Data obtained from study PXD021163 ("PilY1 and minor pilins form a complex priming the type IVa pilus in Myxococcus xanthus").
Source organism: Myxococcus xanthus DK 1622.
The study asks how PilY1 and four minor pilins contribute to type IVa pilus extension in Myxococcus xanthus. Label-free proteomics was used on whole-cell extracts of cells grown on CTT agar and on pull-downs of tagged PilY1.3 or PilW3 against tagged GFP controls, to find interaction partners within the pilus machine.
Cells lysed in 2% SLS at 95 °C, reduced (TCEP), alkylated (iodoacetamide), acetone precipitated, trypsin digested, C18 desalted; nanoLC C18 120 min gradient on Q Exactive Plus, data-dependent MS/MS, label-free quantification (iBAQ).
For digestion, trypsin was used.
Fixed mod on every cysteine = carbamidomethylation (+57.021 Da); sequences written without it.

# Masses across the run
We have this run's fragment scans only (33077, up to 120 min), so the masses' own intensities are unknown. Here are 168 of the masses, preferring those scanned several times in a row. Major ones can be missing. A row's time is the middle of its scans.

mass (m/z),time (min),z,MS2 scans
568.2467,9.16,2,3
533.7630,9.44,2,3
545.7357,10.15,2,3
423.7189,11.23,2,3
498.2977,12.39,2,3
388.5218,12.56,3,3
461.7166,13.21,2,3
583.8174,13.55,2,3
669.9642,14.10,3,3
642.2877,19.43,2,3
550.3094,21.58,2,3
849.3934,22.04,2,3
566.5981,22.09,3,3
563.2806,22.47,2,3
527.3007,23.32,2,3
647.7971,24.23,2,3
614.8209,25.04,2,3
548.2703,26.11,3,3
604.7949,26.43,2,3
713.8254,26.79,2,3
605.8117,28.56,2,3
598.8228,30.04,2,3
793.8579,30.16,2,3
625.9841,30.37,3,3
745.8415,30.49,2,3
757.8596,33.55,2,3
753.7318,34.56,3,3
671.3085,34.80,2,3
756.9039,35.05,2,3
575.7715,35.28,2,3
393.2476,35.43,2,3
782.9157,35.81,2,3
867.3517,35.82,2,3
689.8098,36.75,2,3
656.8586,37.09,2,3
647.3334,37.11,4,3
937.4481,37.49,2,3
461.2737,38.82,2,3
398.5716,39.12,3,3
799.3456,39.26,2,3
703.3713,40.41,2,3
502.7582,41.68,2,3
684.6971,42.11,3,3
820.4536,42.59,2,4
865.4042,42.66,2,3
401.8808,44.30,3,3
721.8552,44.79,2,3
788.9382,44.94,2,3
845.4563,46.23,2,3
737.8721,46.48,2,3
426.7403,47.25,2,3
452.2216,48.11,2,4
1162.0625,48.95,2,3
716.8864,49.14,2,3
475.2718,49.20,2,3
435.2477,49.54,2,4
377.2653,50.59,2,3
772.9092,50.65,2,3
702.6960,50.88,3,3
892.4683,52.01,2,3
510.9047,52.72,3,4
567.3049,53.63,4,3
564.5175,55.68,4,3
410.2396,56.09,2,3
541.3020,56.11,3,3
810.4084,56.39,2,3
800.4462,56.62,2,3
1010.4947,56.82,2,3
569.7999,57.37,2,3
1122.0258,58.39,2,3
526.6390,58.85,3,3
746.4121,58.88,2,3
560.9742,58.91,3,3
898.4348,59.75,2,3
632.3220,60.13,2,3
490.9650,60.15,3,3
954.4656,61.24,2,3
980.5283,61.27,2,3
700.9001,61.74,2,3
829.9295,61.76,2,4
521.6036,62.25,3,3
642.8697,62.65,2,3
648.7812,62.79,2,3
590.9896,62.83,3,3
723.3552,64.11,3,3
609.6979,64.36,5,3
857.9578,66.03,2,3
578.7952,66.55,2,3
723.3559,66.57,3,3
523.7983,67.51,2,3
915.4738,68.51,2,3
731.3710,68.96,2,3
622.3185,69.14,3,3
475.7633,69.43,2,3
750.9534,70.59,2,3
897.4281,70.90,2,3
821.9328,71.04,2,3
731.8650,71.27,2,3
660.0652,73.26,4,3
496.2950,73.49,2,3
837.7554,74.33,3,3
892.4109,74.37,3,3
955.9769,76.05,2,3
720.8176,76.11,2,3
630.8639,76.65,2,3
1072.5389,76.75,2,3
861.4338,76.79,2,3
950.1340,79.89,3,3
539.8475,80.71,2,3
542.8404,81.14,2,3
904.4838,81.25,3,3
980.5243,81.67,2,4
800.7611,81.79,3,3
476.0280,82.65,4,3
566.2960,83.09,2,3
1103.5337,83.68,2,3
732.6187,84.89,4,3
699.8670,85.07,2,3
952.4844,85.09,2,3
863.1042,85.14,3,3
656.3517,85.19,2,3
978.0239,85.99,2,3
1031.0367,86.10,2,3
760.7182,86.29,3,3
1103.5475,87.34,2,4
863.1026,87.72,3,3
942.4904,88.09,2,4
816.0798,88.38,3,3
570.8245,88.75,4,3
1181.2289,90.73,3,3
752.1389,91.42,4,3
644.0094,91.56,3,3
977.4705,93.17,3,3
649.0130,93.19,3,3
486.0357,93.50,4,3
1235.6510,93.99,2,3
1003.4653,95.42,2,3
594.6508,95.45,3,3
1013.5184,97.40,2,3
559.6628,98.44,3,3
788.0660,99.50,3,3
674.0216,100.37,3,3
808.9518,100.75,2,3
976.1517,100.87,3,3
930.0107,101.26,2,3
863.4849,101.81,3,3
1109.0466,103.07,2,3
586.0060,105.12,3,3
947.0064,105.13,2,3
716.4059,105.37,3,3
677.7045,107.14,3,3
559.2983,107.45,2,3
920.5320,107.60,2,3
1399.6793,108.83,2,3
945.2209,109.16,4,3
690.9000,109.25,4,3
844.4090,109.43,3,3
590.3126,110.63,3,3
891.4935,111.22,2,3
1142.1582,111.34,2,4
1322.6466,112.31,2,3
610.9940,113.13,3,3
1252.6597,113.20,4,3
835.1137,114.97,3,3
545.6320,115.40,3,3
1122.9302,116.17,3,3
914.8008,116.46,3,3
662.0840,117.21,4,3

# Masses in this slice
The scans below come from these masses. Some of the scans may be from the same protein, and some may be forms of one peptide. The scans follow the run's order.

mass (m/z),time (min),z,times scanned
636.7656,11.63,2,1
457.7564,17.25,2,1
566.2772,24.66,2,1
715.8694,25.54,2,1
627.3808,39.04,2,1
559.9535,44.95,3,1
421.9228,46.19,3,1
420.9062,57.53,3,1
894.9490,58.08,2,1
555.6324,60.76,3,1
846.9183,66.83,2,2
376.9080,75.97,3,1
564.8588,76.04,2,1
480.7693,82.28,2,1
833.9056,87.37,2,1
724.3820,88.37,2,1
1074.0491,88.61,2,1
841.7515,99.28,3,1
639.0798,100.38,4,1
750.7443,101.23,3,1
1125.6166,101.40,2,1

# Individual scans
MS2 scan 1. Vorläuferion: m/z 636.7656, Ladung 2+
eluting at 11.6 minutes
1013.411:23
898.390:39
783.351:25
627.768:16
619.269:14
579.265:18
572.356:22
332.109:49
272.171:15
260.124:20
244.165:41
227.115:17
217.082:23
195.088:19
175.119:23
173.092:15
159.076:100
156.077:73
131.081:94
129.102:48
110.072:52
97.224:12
Identified fragments: y1 +H (156.077), y2 +A (227.115), y6 (579.265), y8 +FG (783.351), y9 +D (898.390), y10 +D (1013.411), b2 +SA (159.076), b3 +T (260.124), a2 (131.081), prec-H2O^2+ (627.768), int(AT) (173.092), int(TD) (217.082), int(TDD) (332.109), immonium H (110.072)
Ranking:
#1 SATDDFGGSHAAH (0.99)
Protein: Cation efflux system protein CusB (MXAN_0989, Q1DDM3)

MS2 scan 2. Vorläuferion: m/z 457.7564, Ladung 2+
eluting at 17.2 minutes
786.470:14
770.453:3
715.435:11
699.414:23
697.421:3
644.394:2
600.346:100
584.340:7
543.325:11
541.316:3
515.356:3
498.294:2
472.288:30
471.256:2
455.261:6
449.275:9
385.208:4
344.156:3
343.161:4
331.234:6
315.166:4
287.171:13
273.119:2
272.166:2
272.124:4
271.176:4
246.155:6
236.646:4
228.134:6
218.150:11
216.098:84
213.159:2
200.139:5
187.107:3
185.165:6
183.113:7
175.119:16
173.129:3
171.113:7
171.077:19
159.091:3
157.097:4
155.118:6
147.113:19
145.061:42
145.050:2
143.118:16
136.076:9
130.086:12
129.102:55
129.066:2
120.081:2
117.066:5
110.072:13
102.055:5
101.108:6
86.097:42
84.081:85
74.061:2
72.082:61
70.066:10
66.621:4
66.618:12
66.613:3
Identified fragments: y1 +R (175.119), y4 +PTV (472.288), y5 +A (543.325), y5^2+ (272.166), y6 +G (600.346), y7 +V (699.414), y8 +A (770.453), b2 +SG (145.061), b3 +A (216.098), b4 +V (315.166), y4-NH3 (455.261), a2 (117.066), a4 (287.171), int(GA) (129.066), int(VG-CO) (129.102), int(AV-CO) (143.118), int(VG) (157.097), int(AV) (171.113), int(GAV) (228.134), immonium P (70.066), immonium V (72.082), immonium T (74.061)
Ranking:
#1 SGAVGAPTVR (0.99)
Protein: PmbA/tldD protein (MXAN_2518, Q1D9D6)
Probable second peptide in the scan: KAAEALLAK [z=2] - y1 (147.113), b2 (200.139), y2 (218.150), b3 (271.176), y3 (331.234), b5 (471.256), y5 (515.356), b6 (584.340), y6 (644.394), b7 (697.421), y7 (715.435), y8 (786.470)

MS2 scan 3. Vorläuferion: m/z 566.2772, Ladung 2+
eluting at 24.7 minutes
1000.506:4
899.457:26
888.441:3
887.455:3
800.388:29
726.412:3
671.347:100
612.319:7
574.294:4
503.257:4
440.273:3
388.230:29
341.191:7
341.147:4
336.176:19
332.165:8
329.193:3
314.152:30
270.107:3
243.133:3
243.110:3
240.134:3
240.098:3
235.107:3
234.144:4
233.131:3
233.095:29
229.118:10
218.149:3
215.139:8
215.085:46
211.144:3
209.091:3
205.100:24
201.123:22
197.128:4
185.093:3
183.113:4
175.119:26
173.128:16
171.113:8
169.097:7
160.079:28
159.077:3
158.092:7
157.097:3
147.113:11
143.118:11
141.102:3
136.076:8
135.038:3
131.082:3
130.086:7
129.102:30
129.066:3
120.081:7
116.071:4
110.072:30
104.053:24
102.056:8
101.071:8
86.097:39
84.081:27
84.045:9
Identified fragments: y1 +R (175.119), y4 +GGV (388.230), y5 +D (503.257), y6 +A (574.294), y7 +P (671.347), y7^2+ (336.176), y8 +E (800.388), y9 +V (899.457), y10 +T (1000.506), b2 +MT (233.095), b3 +V (332.165), y1-NH3 (158.092), b2-H2O (215.085), b3-H2O (314.152), a2 (205.100), int(GV-CO) (129.102), int(PA-CO) (141.102), int(GV) (157.097), int(PA) (169.097), int(TV-CO) (173.128), int(TV-H2O) (183.113), int(TV) (201.123), int(VE) (229.118), int(PADG) (341.147), immonium E-H2O (84.045), immonium E (102.056), immonium M (104.053)
Ranking:
#1 MTVEPADGGVR (0.99)
Protein: histidine kinase (MXAN_6015, Q1CZM3)

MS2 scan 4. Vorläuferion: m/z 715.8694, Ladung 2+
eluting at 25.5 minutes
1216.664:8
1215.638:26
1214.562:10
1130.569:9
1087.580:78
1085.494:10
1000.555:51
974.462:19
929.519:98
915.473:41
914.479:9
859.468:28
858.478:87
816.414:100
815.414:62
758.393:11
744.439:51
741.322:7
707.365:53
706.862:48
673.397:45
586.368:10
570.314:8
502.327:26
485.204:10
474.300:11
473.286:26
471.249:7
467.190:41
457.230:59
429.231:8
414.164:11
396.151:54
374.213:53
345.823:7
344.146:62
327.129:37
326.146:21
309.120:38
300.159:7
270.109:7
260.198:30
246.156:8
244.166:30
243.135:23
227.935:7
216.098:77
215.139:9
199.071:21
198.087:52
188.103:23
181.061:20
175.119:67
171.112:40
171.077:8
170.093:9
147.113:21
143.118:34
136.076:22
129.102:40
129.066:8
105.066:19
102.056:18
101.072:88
Identified fragments: y1 +R (175.119), y2 +A (246.156), y4 +GA (374.213), y5 +V (473.286), y6 +L (586.368), y7 +S (673.397), y8 +A (744.439), y9 +N (858.478), y10 +A (929.519), y11 +A (1000.555), y12 +S (1087.580), y13 +Q (1215.638), b2 +QS (216.098), b2-H2O (198.087), b2-NH3 (199.071), b3-H2O (326.146), b3-NH3 (327.129), b4-NH3 (414.164), b5-NH3 (485.204), b8-NH3 (741.322), a1 (101.072), a2 (188.103), prec-H2O^2+ (706.862), prec-NH3^2+ (707.365), int(GA) (129.066)
Ranking:
#1 QSQSAANASLVGAAR (0.99)
Protein: Cation efflux system protein CusB (MXAN_0989, Q1DDM3)

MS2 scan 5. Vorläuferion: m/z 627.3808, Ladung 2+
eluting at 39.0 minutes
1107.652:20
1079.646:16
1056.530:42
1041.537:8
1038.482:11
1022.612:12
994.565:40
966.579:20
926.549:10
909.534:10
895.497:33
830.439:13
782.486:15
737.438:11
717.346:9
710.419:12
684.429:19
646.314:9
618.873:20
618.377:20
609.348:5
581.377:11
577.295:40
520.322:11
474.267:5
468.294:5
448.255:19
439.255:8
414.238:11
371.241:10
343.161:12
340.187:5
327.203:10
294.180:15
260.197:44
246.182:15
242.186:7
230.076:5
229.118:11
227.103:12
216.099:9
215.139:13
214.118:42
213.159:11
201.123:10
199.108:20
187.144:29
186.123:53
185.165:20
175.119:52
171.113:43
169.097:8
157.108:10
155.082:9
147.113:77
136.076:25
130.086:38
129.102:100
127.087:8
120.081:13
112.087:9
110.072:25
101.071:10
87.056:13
Identified fragments: y1 +K (147.113), y2 +L (260.197), b4 (468.294), b5 +I (581.377), b6 +E (710.419), b8 +QG (895.497), b8^2+ (448.255), b9 +V (994.565), b10 +L (1107.652), y1-H2O (129.102), y1-NH3 (130.086), y2-H2O (242.186), y10-H2O (1079.646), a9 (966.579), prec-H2O^2+ (618.377), prec-NH3^2+ (618.873), immonium Q (101.071), immonium R-NH3 (112.087)
Ranking:
#1 RTPIIEQGVLK (0.99)
Protein: PmbA/tldD protein (MXAN_2518, Q1D9D6)

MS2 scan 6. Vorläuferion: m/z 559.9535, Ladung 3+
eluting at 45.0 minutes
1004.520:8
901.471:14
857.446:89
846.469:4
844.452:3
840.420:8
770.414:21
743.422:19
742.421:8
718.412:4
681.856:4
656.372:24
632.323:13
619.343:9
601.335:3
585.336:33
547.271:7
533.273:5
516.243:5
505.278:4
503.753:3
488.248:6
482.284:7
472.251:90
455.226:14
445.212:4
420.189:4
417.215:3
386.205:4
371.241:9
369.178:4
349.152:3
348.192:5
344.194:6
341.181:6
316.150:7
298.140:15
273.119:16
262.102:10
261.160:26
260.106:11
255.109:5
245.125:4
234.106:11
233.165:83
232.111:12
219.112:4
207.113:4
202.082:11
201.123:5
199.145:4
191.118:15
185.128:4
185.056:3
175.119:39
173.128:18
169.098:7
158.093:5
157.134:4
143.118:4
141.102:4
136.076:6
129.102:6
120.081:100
Identified fragments: y1 +R (175.119), y4 +GLH (482.284), y5 +H (619.343), y6 +V (718.412), y7 +Q (846.469), y8^2+ +C (503.753), y9^2+ +S (547.271), y11^2+ +GL (632.323), y12^2+ +V (681.856), b3 +DSL (316.150), y1-NH3 (158.093), b2-H2O (185.056), b3-H2O (298.140)
Ranking:
#1 DSLVGLSCQVHGLHR (0.90)
Protein: Flavin reductase domain protein (MXAN_4827, Q1D2Y5)
Probable second peptide in the scan: LFSNALPAER [z=2] - b2 (261.160), b3 (348.192), y4 (472.251), b5 (533.273), y5 (585.336), y6 (656.372), y7 (770.414), y8 (857.446), y9 (1004.520)

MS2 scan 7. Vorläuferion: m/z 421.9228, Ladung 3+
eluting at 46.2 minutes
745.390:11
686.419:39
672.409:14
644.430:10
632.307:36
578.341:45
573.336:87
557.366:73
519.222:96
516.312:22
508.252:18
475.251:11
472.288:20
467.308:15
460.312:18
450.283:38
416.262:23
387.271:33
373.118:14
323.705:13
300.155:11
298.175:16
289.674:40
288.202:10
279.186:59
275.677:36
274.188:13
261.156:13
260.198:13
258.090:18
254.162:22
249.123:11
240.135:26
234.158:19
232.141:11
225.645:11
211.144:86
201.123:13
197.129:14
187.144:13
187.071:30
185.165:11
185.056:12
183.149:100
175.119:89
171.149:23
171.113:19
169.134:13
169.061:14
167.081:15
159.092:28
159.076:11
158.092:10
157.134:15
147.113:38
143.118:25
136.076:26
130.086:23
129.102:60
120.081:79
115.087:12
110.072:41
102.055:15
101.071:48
Identified fragments: y1 +R (175.119), y2 +V (274.188), y3 +L (387.271), y4 +E (516.312), y5 +G (573.336), y6 +L (686.419), b2 +PR (254.162), b4 +PV (450.283), b4^2+ (225.645), b5 +Q (578.341), b5^2+ (289.674), y1-NH3 (158.092), int(LGE) (300.155), immonium Q (101.071), immonium E (102.055)
Ranking:
#1 PRPVQLGELVR (0.99)
Protein: histidine kinase (MXAN_6015, Q1CZM3)

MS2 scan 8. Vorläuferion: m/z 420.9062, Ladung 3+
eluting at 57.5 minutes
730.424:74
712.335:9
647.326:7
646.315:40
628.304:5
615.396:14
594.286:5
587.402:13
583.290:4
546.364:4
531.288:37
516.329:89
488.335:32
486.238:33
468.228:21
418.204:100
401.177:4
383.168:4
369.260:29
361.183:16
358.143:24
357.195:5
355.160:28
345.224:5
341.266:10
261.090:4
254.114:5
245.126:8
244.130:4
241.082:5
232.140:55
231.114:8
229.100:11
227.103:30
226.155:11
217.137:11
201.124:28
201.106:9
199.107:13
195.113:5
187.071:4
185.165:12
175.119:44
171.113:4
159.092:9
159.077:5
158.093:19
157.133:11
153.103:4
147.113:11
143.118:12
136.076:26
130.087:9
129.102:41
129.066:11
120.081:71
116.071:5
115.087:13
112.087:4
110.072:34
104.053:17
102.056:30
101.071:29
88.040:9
Identified fragments: y1 +R (175.119), y2 +G (232.140), y3 +E (361.183), y4 +G (418.204), y5 +L (531.288), y6 +D (646.315), b3 +RLV (369.260), b4 +F (516.329), b5 +V (615.396), b6 +D (730.424), y1-NH3 (158.093), y4-NH3 (401.177), y6-H2O (628.304), a3 (341.266), a4 (488.335), a5 (587.402), int(LG-CO) (143.118), int(GE-CO) (159.077), int(LG) (171.113), int(GE) (187.071), immonium D (88.040), immonium E (102.056), immonium R-NH3 (112.087), immonium F (120.081)
Ranking:
#1 RLVFVDLGEGR (0.99)
Protein: Cation efflux system protein CusB (MXAN_0989, Q1DDM3)

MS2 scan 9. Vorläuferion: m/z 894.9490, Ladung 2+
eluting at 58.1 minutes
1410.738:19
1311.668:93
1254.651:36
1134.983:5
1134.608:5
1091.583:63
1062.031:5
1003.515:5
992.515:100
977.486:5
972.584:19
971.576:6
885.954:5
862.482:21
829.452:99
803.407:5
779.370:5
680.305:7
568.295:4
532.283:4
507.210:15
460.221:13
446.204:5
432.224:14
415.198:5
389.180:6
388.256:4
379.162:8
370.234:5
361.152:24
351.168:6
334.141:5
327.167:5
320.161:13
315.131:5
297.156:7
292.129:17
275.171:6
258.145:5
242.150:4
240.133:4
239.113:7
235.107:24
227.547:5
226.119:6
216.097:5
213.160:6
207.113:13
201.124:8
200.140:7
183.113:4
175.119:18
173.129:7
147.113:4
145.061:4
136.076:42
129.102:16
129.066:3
Identified fragments: y1 +R (175.119), y5 (532.283), y8 +PSL (829.452), y9 +Y (992.515), y10 +V (1091.583), y11 +Y (1254.651), y12 +G (1311.668), y13 +V (1410.738), b2 +YA (235.107), b3 +G (292.129), b4 +S (379.162), b4-H2O (361.152), b5-H2O (460.221), b7-H2O (680.305), b8-H2O (779.370), a2 (207.113), a4 (351.168), int(AG) (129.066), int(GS) (145.061), int(SL-CO) (173.129), int(SL-H2O) (183.113), int(SL) (201.124), int(AGS) (216.097), int(LQ) (242.150), int(VGY) (320.161), immonium Y (136.076)
Ranking:
#1 YAGSVGYVYPSLQGATR (0.99)
Protein: Cation efflux system protein CusB (MXAN_0989, Q1DDM3)

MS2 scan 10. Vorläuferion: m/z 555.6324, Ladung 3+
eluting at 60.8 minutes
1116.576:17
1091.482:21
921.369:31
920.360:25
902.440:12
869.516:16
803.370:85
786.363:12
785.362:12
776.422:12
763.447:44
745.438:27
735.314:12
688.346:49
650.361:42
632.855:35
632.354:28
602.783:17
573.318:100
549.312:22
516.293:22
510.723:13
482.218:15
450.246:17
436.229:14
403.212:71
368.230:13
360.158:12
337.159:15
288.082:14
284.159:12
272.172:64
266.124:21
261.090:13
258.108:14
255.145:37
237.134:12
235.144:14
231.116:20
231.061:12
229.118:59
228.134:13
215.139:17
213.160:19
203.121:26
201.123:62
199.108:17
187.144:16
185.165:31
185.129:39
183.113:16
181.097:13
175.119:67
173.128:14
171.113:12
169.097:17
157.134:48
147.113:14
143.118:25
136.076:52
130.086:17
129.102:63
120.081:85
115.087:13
Identified fragments: y1 +R (175.119), y2 +P (272.172), y3 +M (403.212), y4 +L (516.293), y5 +G (573.318), y6 +D (688.346), y7 +D (803.370), y8 +V (902.440), y10 +TL (1116.576), b2 +LA (185.129), b5 +GAH (450.246), b6 +V (549.312), b7 +T (650.361), b8 +L (763.447), y2-NH3 (255.145), y7-H2O (785.362), b7-H2O (632.354), b8-H2O (745.438), a2 (157.134), int(GL-CO) (143.118), int(GL) (171.113), int(VT-CO) (173.128), int(VT-H2O) (183.113), int(LV-CO) (185.165), int(TL-CO) (187.144), int(VT) (201.123), int(LV) (213.160), int(TL) (215.139), int(DD) (231.061), int(HV) (237.134), int(GAH) (266.124), int(DDG) (288.082)
Ranking:
#1 LAGAHVTLVDDGLMPR (0.99)
Protein: PmbA/tldD protein (MXAN_2518, Q1D9D6)

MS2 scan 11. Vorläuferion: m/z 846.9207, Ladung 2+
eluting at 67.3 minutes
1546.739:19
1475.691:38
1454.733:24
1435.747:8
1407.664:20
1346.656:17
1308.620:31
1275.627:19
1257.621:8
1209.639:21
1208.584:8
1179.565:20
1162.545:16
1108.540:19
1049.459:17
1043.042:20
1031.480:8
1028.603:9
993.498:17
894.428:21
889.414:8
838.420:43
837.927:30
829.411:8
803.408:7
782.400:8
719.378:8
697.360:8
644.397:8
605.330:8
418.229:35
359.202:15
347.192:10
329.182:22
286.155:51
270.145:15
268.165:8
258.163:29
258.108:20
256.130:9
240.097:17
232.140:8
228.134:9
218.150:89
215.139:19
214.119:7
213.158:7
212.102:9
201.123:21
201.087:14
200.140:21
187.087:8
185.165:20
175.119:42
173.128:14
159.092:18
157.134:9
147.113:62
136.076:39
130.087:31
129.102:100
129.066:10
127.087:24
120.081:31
Identified fragments: y1 +R (175.119), y7 (894.428), y8 +V (993.498), y9 +D (1108.540), y10 +A (1179.565), y11 +E (1308.620), y12 +V (1407.664), b2 +VW (286.155), y10-NH3 (1162.545), a2 (258.163), immonium Y (136.076), immonium W (159.092)
Ranking:
#1 VWVEADVYEQDLAR (0.90)
Protein: Cation efflux system protein CusB (MXAN_0989, Q1DDM3)

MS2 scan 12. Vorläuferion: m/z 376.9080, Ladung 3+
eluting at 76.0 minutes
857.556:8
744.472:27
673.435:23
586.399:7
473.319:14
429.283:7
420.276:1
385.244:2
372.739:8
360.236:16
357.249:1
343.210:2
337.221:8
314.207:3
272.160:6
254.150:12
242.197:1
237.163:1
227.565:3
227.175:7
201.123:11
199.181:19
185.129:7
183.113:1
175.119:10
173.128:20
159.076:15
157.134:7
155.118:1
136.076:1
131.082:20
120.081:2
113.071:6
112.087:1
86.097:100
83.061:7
Identified fragments: y1 +R (175.119), y3 +GK (360.236), y4 +L (473.319), y4^2+ (237.163), y5 +L (586.399), y6 +S (673.435), y6^2+ (337.221), y7 +A (744.472), y7^2+ (372.739), y8 +L (857.556), y8^2+ (429.283), b2 +AS (159.076), b3 +L (272.160), b4 +L (385.244), y3-NH3 (343.210), y8-H2O^2+ (420.276), b3-H2O (254.150), a2 (131.082), a4 (357.249), int(LA-CO) (157.134), int(SL-CO) (173.128), int(SL-H2O) (183.113), int(LA) (185.129), int(LL-CO) (199.181), int(SL) (201.123), int(LL) (227.175), int(SLL) (314.207), immonium L/I (86.097), immonium R-NH3 (112.087)
Ranking:
#1 ASLLASLLGKR (0.99)
Protein: PmbA/tldD protein (MXAN_2518, Q1D9D6)

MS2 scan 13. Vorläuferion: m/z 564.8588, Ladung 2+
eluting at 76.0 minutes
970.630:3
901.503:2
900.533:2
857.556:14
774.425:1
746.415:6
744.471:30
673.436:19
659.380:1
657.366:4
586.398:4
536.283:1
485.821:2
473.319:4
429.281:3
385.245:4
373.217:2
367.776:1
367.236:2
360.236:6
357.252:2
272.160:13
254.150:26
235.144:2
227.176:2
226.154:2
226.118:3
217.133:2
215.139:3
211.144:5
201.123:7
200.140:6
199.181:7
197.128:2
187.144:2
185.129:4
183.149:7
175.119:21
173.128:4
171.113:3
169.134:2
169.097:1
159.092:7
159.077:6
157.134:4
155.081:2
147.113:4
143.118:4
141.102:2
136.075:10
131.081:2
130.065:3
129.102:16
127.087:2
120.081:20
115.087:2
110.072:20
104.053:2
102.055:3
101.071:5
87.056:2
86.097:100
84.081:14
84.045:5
The same neutral mass as scan 12, at another charge and at about the same time. Recurring here: that scan's y1, y3, y4, y5, y6, y7, y8 and y8^2+.
Identified fragments: y1 +R (175.119), y3 +GK (360.236), y4 +L (473.319), y5 +L (586.398), y6 +S (673.436), y7 +A (744.471), y8 +L (857.556), y8^2+ (429.281), y9 +L (970.630), y9^2+ (485.821), b2 +AS (159.077), b3 +L (272.160), b4 +L (385.245), b3-H2O (254.150), b4-H2O (367.236), a2 (131.081), a4 (357.252), int(LG-CO) (143.118), int(LA-CO) (157.134), int(LG) (171.113), int(SL-CO) (173.128), int(LA) (185.129), int(LL-CO) (199.181), int(SL) (201.123), int(LL) (227.176), immonium K-NH3 (84.081), immonium L/I (86.097)
Ranking:
#1 ASLLASLLGKR (0.99)
Protein: PmbA/tldD protein (MXAN_2518, Q1D9D6)

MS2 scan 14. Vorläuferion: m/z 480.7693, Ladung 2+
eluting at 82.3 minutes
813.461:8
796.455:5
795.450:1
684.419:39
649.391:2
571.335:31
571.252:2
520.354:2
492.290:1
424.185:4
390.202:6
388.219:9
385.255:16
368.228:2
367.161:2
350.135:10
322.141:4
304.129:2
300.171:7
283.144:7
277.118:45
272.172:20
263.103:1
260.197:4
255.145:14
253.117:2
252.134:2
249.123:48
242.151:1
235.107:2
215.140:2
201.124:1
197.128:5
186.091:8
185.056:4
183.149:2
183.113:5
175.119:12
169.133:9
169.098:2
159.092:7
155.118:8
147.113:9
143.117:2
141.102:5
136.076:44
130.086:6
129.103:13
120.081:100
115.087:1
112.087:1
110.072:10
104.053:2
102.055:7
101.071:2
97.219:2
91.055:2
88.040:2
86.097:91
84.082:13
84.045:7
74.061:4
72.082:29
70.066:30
Identified fragments: y1 +R (175.119), y2 +P (272.172), y3 +L (385.255), y4 +W (571.335), y5 +L (684.419), y6 +E (813.461), b2 +FE (277.118), b3 +L (390.202), y2-NH3 (255.145), y3-NH3 (368.228), y6-H2O (795.450), a2 (249.123), int(LW) (300.171), immonium P (70.066), immonium E-H2O (84.045), immonium L/I (86.097), immonium E (102.055), immonium R-NH3 (112.087), immonium F (120.081), immonium W (159.092)
Ranking:
#1 FELWLPR (0.99)
Protein: histidine kinase (MXAN_6015, Q1CZM3)

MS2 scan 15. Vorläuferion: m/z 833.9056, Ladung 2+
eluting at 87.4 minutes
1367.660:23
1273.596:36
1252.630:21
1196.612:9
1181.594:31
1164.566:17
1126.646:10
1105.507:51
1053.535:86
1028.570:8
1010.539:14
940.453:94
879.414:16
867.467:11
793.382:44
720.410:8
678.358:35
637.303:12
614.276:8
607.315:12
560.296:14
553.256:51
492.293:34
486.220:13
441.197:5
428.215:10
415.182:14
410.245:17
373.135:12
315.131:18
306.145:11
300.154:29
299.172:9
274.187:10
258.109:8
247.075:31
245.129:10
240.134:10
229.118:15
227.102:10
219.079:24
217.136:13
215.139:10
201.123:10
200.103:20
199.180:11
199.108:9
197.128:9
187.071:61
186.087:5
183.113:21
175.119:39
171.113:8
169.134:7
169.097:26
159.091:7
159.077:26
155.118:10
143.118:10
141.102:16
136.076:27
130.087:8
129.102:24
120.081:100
Identified fragments: y1 +R (175.119), y2 +V (274.187), y4 +AF (492.293), y5 +D (607.315), y6 +A (678.358), y7 +D (793.382), y8 +F (940.453), y9 +L (1053.535), y10 +Q (1181.594), y11 +A (1252.630), y12 +D (1367.660), b2 +GE (187.071), b3 +L (300.154), b4 +D (415.182), b5 +A (486.220), b6 +Q (614.276), y10-NH3 (1164.566), a2 (159.077), int(AQ) (200.103), int(LD-CO) (201.123), int(LD) (229.118), int(ADA) (258.109), int(DAQ) (315.131), int(DADA) (373.135), int(LDAQ) (428.215), immonium F (120.081)
Ranking:
#1 GELDAQLFDADAFVR (0.99)
Protein: Flavin reductase domain protein (MXAN_4827, Q1D2Y5)

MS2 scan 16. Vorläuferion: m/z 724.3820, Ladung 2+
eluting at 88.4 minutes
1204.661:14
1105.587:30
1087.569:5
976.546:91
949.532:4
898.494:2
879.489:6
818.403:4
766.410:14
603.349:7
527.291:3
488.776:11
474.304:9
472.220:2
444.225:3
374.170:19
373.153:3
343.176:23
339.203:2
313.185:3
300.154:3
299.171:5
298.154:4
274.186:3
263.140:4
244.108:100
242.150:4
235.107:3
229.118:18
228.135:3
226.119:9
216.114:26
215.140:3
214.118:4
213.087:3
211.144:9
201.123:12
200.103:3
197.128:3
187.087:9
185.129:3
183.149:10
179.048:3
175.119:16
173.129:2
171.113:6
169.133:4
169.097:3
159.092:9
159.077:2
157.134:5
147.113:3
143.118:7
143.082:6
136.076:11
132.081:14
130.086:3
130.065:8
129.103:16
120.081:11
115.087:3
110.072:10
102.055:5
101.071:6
Identified fragments: y1 +R (175.119), y2 +V (274.186), y4 +SL (474.304), y5 +E (603.349), y6 +Y (766.410), y7 +L (879.489), y8 +P (976.546), y8^2+ (488.776), y9 +E (1105.587), y10 +V (1204.661), b2 +GW (244.108), b3 +V (343.176), b4 +E (472.220), y9-H2O (1087.569), a2 (216.114), a4 (444.225), int(SL-CO) (173.129), int(PL-CO) (183.149), int(SL) (201.123), int(PL) (211.144), int(VE) (229.118), immonium E (102.055), immonium Y (136.076), immonium W (159.092)
Ranking:
#1 GWVEPLYESLVR (0.99)
Protein: histidine kinase (MXAN_6015, Q1CZM3)

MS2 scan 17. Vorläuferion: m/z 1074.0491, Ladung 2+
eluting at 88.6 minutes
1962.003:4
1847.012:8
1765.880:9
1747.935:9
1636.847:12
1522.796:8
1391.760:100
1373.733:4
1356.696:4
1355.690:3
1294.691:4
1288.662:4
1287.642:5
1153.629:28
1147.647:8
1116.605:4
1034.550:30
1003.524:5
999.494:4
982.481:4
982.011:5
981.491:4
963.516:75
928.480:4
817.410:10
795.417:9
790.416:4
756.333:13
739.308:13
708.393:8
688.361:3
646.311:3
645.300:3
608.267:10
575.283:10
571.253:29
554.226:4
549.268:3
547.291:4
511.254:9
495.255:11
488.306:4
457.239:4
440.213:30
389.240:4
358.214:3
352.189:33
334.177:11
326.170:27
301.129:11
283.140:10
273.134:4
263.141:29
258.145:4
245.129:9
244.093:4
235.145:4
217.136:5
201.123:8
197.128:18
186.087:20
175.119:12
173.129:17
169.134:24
Identified fragments: y3 +LEK (389.240), y4 +V (488.306), y6 +GY (708.393), y7 +S (795.417), y9 +PA (963.516), y10 +A (1034.550), y11 +L (1147.647), y12 +F (1294.691), y13 +P (1391.760), y14 +M (1522.796), y15 +N (1636.847), y16 +E (1765.880), y18 +PV (1962.003), y18^2+ (981.491), b2 +GQ (186.087), b3 +P (283.140), b5 +VE (511.254), b7 +NM (756.333), y2-H2O (258.145), y13-H2O (1373.733), b6-NH3 (608.267), b7-NH3 (739.308), int(PV-CO) (169.134), int(PV) (197.128), int(YV-CO) (235.145), int(EN) (244.093), int(PF) (245.129), int(YV) (263.141), int(PVE) (326.170), int(PFL) (358.214), int(PVEN) (440.213), int(PVENM) (571.253), int(PASGYV) (575.283)
Ranking:
#1 GQPVENMPFLAPASGYVLEK (0.99)
Protein: Cation efflux system protein CusB (MXAN_0989, Q1DDM3)

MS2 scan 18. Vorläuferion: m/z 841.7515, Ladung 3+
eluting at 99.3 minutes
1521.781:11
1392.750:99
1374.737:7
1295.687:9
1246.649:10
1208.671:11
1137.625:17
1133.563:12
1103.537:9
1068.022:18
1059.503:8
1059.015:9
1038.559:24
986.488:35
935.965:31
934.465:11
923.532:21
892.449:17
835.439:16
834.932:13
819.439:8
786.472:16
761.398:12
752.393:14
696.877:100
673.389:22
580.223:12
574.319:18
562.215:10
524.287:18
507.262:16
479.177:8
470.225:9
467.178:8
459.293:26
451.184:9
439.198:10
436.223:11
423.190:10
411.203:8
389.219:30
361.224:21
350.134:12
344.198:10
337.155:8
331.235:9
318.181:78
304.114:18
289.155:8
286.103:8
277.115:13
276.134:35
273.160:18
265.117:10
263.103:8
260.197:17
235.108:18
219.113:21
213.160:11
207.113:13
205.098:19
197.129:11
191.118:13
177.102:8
Identified fragments: y2 +LK (260.197), y3 +A (331.235), y4 +Q (459.293), y5 +D (574.319), y6 +V (673.389), y7 +I (786.472), y8 +H (923.532), y9 +D (1038.559), y10 +V (1137.625), y11 +A (1208.671), y12 +S (1295.687), y13 +P (1392.750), y13^2+ (696.877), y14 +E (1521.781), y14^2+ (761.398), y15^2+ +F (834.932), y16^2+ +D (892.449), y17^2+ +S (935.965), y18^2+ +T (986.488), y19^2+ +Y (1068.022), y20^2+ +A (1103.537), b3 +LGF (318.181), b4 +A (389.219), y13-H2O (1374.737), y14-H2O^2+ (752.393), y19-H2O^2+ (1059.015), y19-NH3^2+ (1059.503), a4 (361.224), int(GF-CO) (177.102), int(FA-CO) (191.118), int(GF) (205.098), int(AY-CO) (207.113), int(IV) (213.160), int(FA) (219.113), int(AY) (235.108), int(DF) (263.103), int(YT) (265.117), int(GFA) (276.134), int(TSD-H2O) (286.103), int(TSD) (304.114), int(SDF) (350.134), int(AYTS) (423.190), int(GFAY) (439.198), int(TSDF) (451.184), int(YTSD) (467.178), int(PSAVD) (470.225), int(SDFE) (479.177), y15^2+ 13C (835.439)
Ranking:
#1 LGFAYTSDFEPSAVDHIVDQALK (0.99)
Protein: PmbA/tldD protein (MXAN_2518, Q1D9D6)

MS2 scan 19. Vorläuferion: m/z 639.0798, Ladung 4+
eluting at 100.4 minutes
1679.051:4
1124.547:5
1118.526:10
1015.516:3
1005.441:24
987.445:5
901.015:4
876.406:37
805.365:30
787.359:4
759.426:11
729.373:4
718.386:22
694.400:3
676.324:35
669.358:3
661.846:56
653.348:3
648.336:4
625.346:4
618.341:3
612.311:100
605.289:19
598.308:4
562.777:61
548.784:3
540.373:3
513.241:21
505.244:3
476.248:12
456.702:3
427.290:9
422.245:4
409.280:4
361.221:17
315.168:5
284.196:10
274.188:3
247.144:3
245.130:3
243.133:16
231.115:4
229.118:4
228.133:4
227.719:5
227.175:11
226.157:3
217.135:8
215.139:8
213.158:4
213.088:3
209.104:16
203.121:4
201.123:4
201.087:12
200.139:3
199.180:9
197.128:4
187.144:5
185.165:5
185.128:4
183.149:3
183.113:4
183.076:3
Identified fragments: y2 +VR (274.188), y3 +S (361.221), y4 +D (476.248), y5 +E (605.289), y6 +A (676.324), y7 +E (805.365), y8 +A (876.406), y9 +E (1005.441), y10 +L (1118.526), b2 +HA (209.104), b9^2+ (456.702), b10^2+ +L (513.241), b11 +V (1124.547), b11^2+ (562.777), b12^2+ +V (612.311), b13^2+ +V (661.846), b14^2+ +L (718.386), y7-H2O (787.359), y9-H2O (987.445), int(EA-H2O) (183.076), int(LV-CO) (185.165), int(LL-CO) (199.180), int(EA) (201.087), int(PD) (213.088), int(LV) (213.158), int(EL-CO) (215.139), int(LL) (227.175), int(EL) (243.133), int(PDELVV) (653.348)
Ranking:
#1 HAPGAHPDELVVVLLEAEAEDSVR (0.99)
Protein: histidine kinase (MXAN_6015, Q1CZM3)

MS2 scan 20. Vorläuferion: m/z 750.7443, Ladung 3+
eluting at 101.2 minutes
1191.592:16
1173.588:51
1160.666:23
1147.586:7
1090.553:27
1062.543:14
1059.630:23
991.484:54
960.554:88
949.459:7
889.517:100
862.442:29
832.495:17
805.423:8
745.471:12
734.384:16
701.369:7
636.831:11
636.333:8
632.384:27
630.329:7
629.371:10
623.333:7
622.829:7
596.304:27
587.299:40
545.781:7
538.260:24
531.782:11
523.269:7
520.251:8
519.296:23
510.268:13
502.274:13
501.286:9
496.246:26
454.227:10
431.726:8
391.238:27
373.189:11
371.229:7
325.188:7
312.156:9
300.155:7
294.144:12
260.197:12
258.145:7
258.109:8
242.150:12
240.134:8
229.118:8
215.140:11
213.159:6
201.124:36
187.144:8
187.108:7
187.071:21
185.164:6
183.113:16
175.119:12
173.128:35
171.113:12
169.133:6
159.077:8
Identified fragments: y2 +LK (260.197), y3 +M (391.238), y4 +Q (519.296), y5 +L (632.384), y6 +L (745.471), y7 +S (832.495), y8 +G (889.517), y9 +A (960.554), y10 +V (1059.630), y11 +T (1160.666), b2 +GE (187.071), b3 +L (300.155), b5 +TH (538.260), b7 +PV (734.384), b8 +Q (862.442), b8^2+ (431.726), b9 +E (991.484), b9^2+ (496.246), b10 +V (1090.553), b10^2+ (545.781), b11 +T (1191.592), b11^2+ (596.304), y4-H2O (501.286), y4-NH3 (502.274), b5-H2O (520.251), b11-H2O (1173.588), b11-H2O^2+ (587.299), b12-H2O^2+ (636.831), a2 (159.077), a5 (510.268), int(VA) (171.113), int(VT-CO) (173.128), int(VT-H2O) (183.113), int(LT-CO) (187.144), int(VT) (201.124), int(LT) (215.140), int(EV) (229.118), int(GSL-H2O) (240.134), int(LQ) (242.150), int(QE) (258.109), int(GSL) (258.145), int(PVQ) (325.188), int(VTVA) (371.229), int(LQM) (373.189), int(PVQE) (454.227)
Ranking:
#1 GELTHPVQEVTVAGSLLQMLK (0.99)
Protein: PmbA/tldD protein (MXAN_2518, Q1D9D6)

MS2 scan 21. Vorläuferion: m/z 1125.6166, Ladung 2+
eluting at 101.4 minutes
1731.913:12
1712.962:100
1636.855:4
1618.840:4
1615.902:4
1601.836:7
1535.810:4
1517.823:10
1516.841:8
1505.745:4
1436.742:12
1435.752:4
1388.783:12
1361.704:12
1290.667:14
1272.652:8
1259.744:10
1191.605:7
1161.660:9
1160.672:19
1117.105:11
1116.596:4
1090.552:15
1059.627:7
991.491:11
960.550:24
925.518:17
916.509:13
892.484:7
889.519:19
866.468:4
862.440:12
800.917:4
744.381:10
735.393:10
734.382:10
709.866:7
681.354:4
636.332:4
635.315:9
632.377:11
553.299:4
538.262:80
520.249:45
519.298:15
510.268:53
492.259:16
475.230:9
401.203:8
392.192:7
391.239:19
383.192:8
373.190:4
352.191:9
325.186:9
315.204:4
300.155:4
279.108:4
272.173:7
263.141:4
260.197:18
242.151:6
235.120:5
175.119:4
Same neutral mass as scan 20, at another charge and at about the same time. Shared peaks include scan 20's y2, y3, y4, y5, y8, y9, y10 and y11.
Identified fragments: y2 +LK (260.197), y3 +M (391.239), y4 +Q (519.298), y5 +L (632.377), y8 +GSL (889.519), y9 +A (960.550), y10 +V (1059.627), y11 +T (1160.672), y12 +V (1259.744), y13 +E (1388.783), y14 +Q (1516.841), y15 +V (1615.902), y16 +P (1712.962), y17^2+ +H (925.518), b3 +GEL (300.155), b4 +T (401.203), b5 +H (538.262), b6 +P (635.315), b7 +V (734.382), b8 +Q (862.440), b9 +E (991.491), b10 +V (1090.552), b11 +T (1191.605), b12 +V (1290.667), b13 +A (1361.704), b13^2+ (681.354), b14^2+ +G (709.866), b15 +S (1505.745), b16 +L (1618.840), b17 +L (1731.913), b17^2+ (866.468), y17-H2O^2+ (916.509), b4-H2O (383.192), b5-H2O (520.249), b12-H2O (1272.652), b15-H2O^2+ (744.381), b16-NH3 (1601.836), b16-H2O^2+ (800.917), a5 (510.268), prec-H2O^2+ (1116.596), prec-NH3^2+ (1117.105), int(HP) (235.120), int(LQ) (242.151), int(PVQ) (325.186), int(LQM) (373.190), int(PVQEV) (553.299)
Ranking:
#1 GELTHPVQEVTVAGSLLQMLK (0.99)
Protein: PmbA/tldD protein (MXAN_2518, Q1D9D6)

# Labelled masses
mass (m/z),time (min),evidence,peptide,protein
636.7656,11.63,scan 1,SATDDFGGSHAAH,Cation efflux system protein CusB (Q1DDM3)
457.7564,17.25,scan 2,SGAVGAPTVR,PmbA/tldD protein (Q1D9D6)
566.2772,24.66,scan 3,MTVEPADGGVR,histidine kinase (Q1CZM3)
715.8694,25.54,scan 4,QSQSAANASLVGAAR,Cation efflux system protein CusB (Q1DDM3)
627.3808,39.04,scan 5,RTPIIEQGVLK,PmbA/tldD protein (Q1D9D6)
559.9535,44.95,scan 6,DSLVGLSCQVHGLHR,Flavin reductase domain protein (Q1D2Y5)
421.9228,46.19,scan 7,PRPVQLGELVR,histidine kinase (Q1CZM3)
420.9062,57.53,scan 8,RLVFVDLGEGR,Cation efflux system protein CusB (Q1DDM3)
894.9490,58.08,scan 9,YAGSVGYVYPSLQGATR,Cation efflux system protein CusB (Q1DDM3)
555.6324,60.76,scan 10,LAGAHVTLVDDGLMPR,PmbA/tldD protein (Q1D9D6)
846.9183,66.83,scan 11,VWVEADVYEQDLAR,Cation efflux system protein CusB (Q1DDM3)
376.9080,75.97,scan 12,ASLLASLLGKR,PmbA/tldD protein (Q1D9D6)
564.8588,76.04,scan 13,ASLLASLLGKR,PmbA/tldD protein (Q1D9D6)
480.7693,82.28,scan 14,FELWLPR,histidine kinase (Q1CZM3)
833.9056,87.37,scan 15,GELDAQLFDADAFVR,Flavin reductase domain protein (Q1D2Y5)
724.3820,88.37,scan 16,GWVEPLYESLVR,histidine kinase (Q1CZM3)
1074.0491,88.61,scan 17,GQPVENMPFLAPASGYVLEK,Cation efflux system protein CusB (Q1DDM3)
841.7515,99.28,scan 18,LGFAYTSDFEPSAVDHIVDQALK,PmbA/tldD protein (Q1D9D6)
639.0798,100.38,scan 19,HAPGAHPDELVVVLLEAEAEDSVR,histidine kinase (Q1CZM3)
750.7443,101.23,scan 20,GELTHPVQEVTVAGSLLQMLK,PmbA/tldD protein (Q1D9D6)
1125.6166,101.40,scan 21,GELTHPVQEVTVAGSLLQMLK,PmbA/tldD protein (Q1D9D6)

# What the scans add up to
- Scans 1, 4, 8, 9, 11 and 17: 6 peptides of Cation efflux system protein CusB (MXAN_0989, Q1DDM3). These scans cover residues 155-169, 189-208, 231-244, 263-279, 327-337 and 381-393 of its 393 residues.
- Scans 2, 5, 10, 12, 13, 18, 20 and 21: 6 peptides of PmbA/tldD protein (MXAN_2518, Q1D9D6). These scans cover residues 62-84, 261-287, 303-313, 397-417 and 430-439 of its 448 residues.
- Scans 3, 7, 14, 16 and 19: 5 peptides of histidine kinase (MXAN_6015, Q1CZM3). These scans cover residues 71-82, 109-132, 396-406, 464-474 and 534-540 of its 548 residues.
- Scans 6 and 15: 2 peptides of Flavin reductase domain protein (MXAN_4827, Q1D2Y5). These scans cover residues 93-122 of its 166 residues.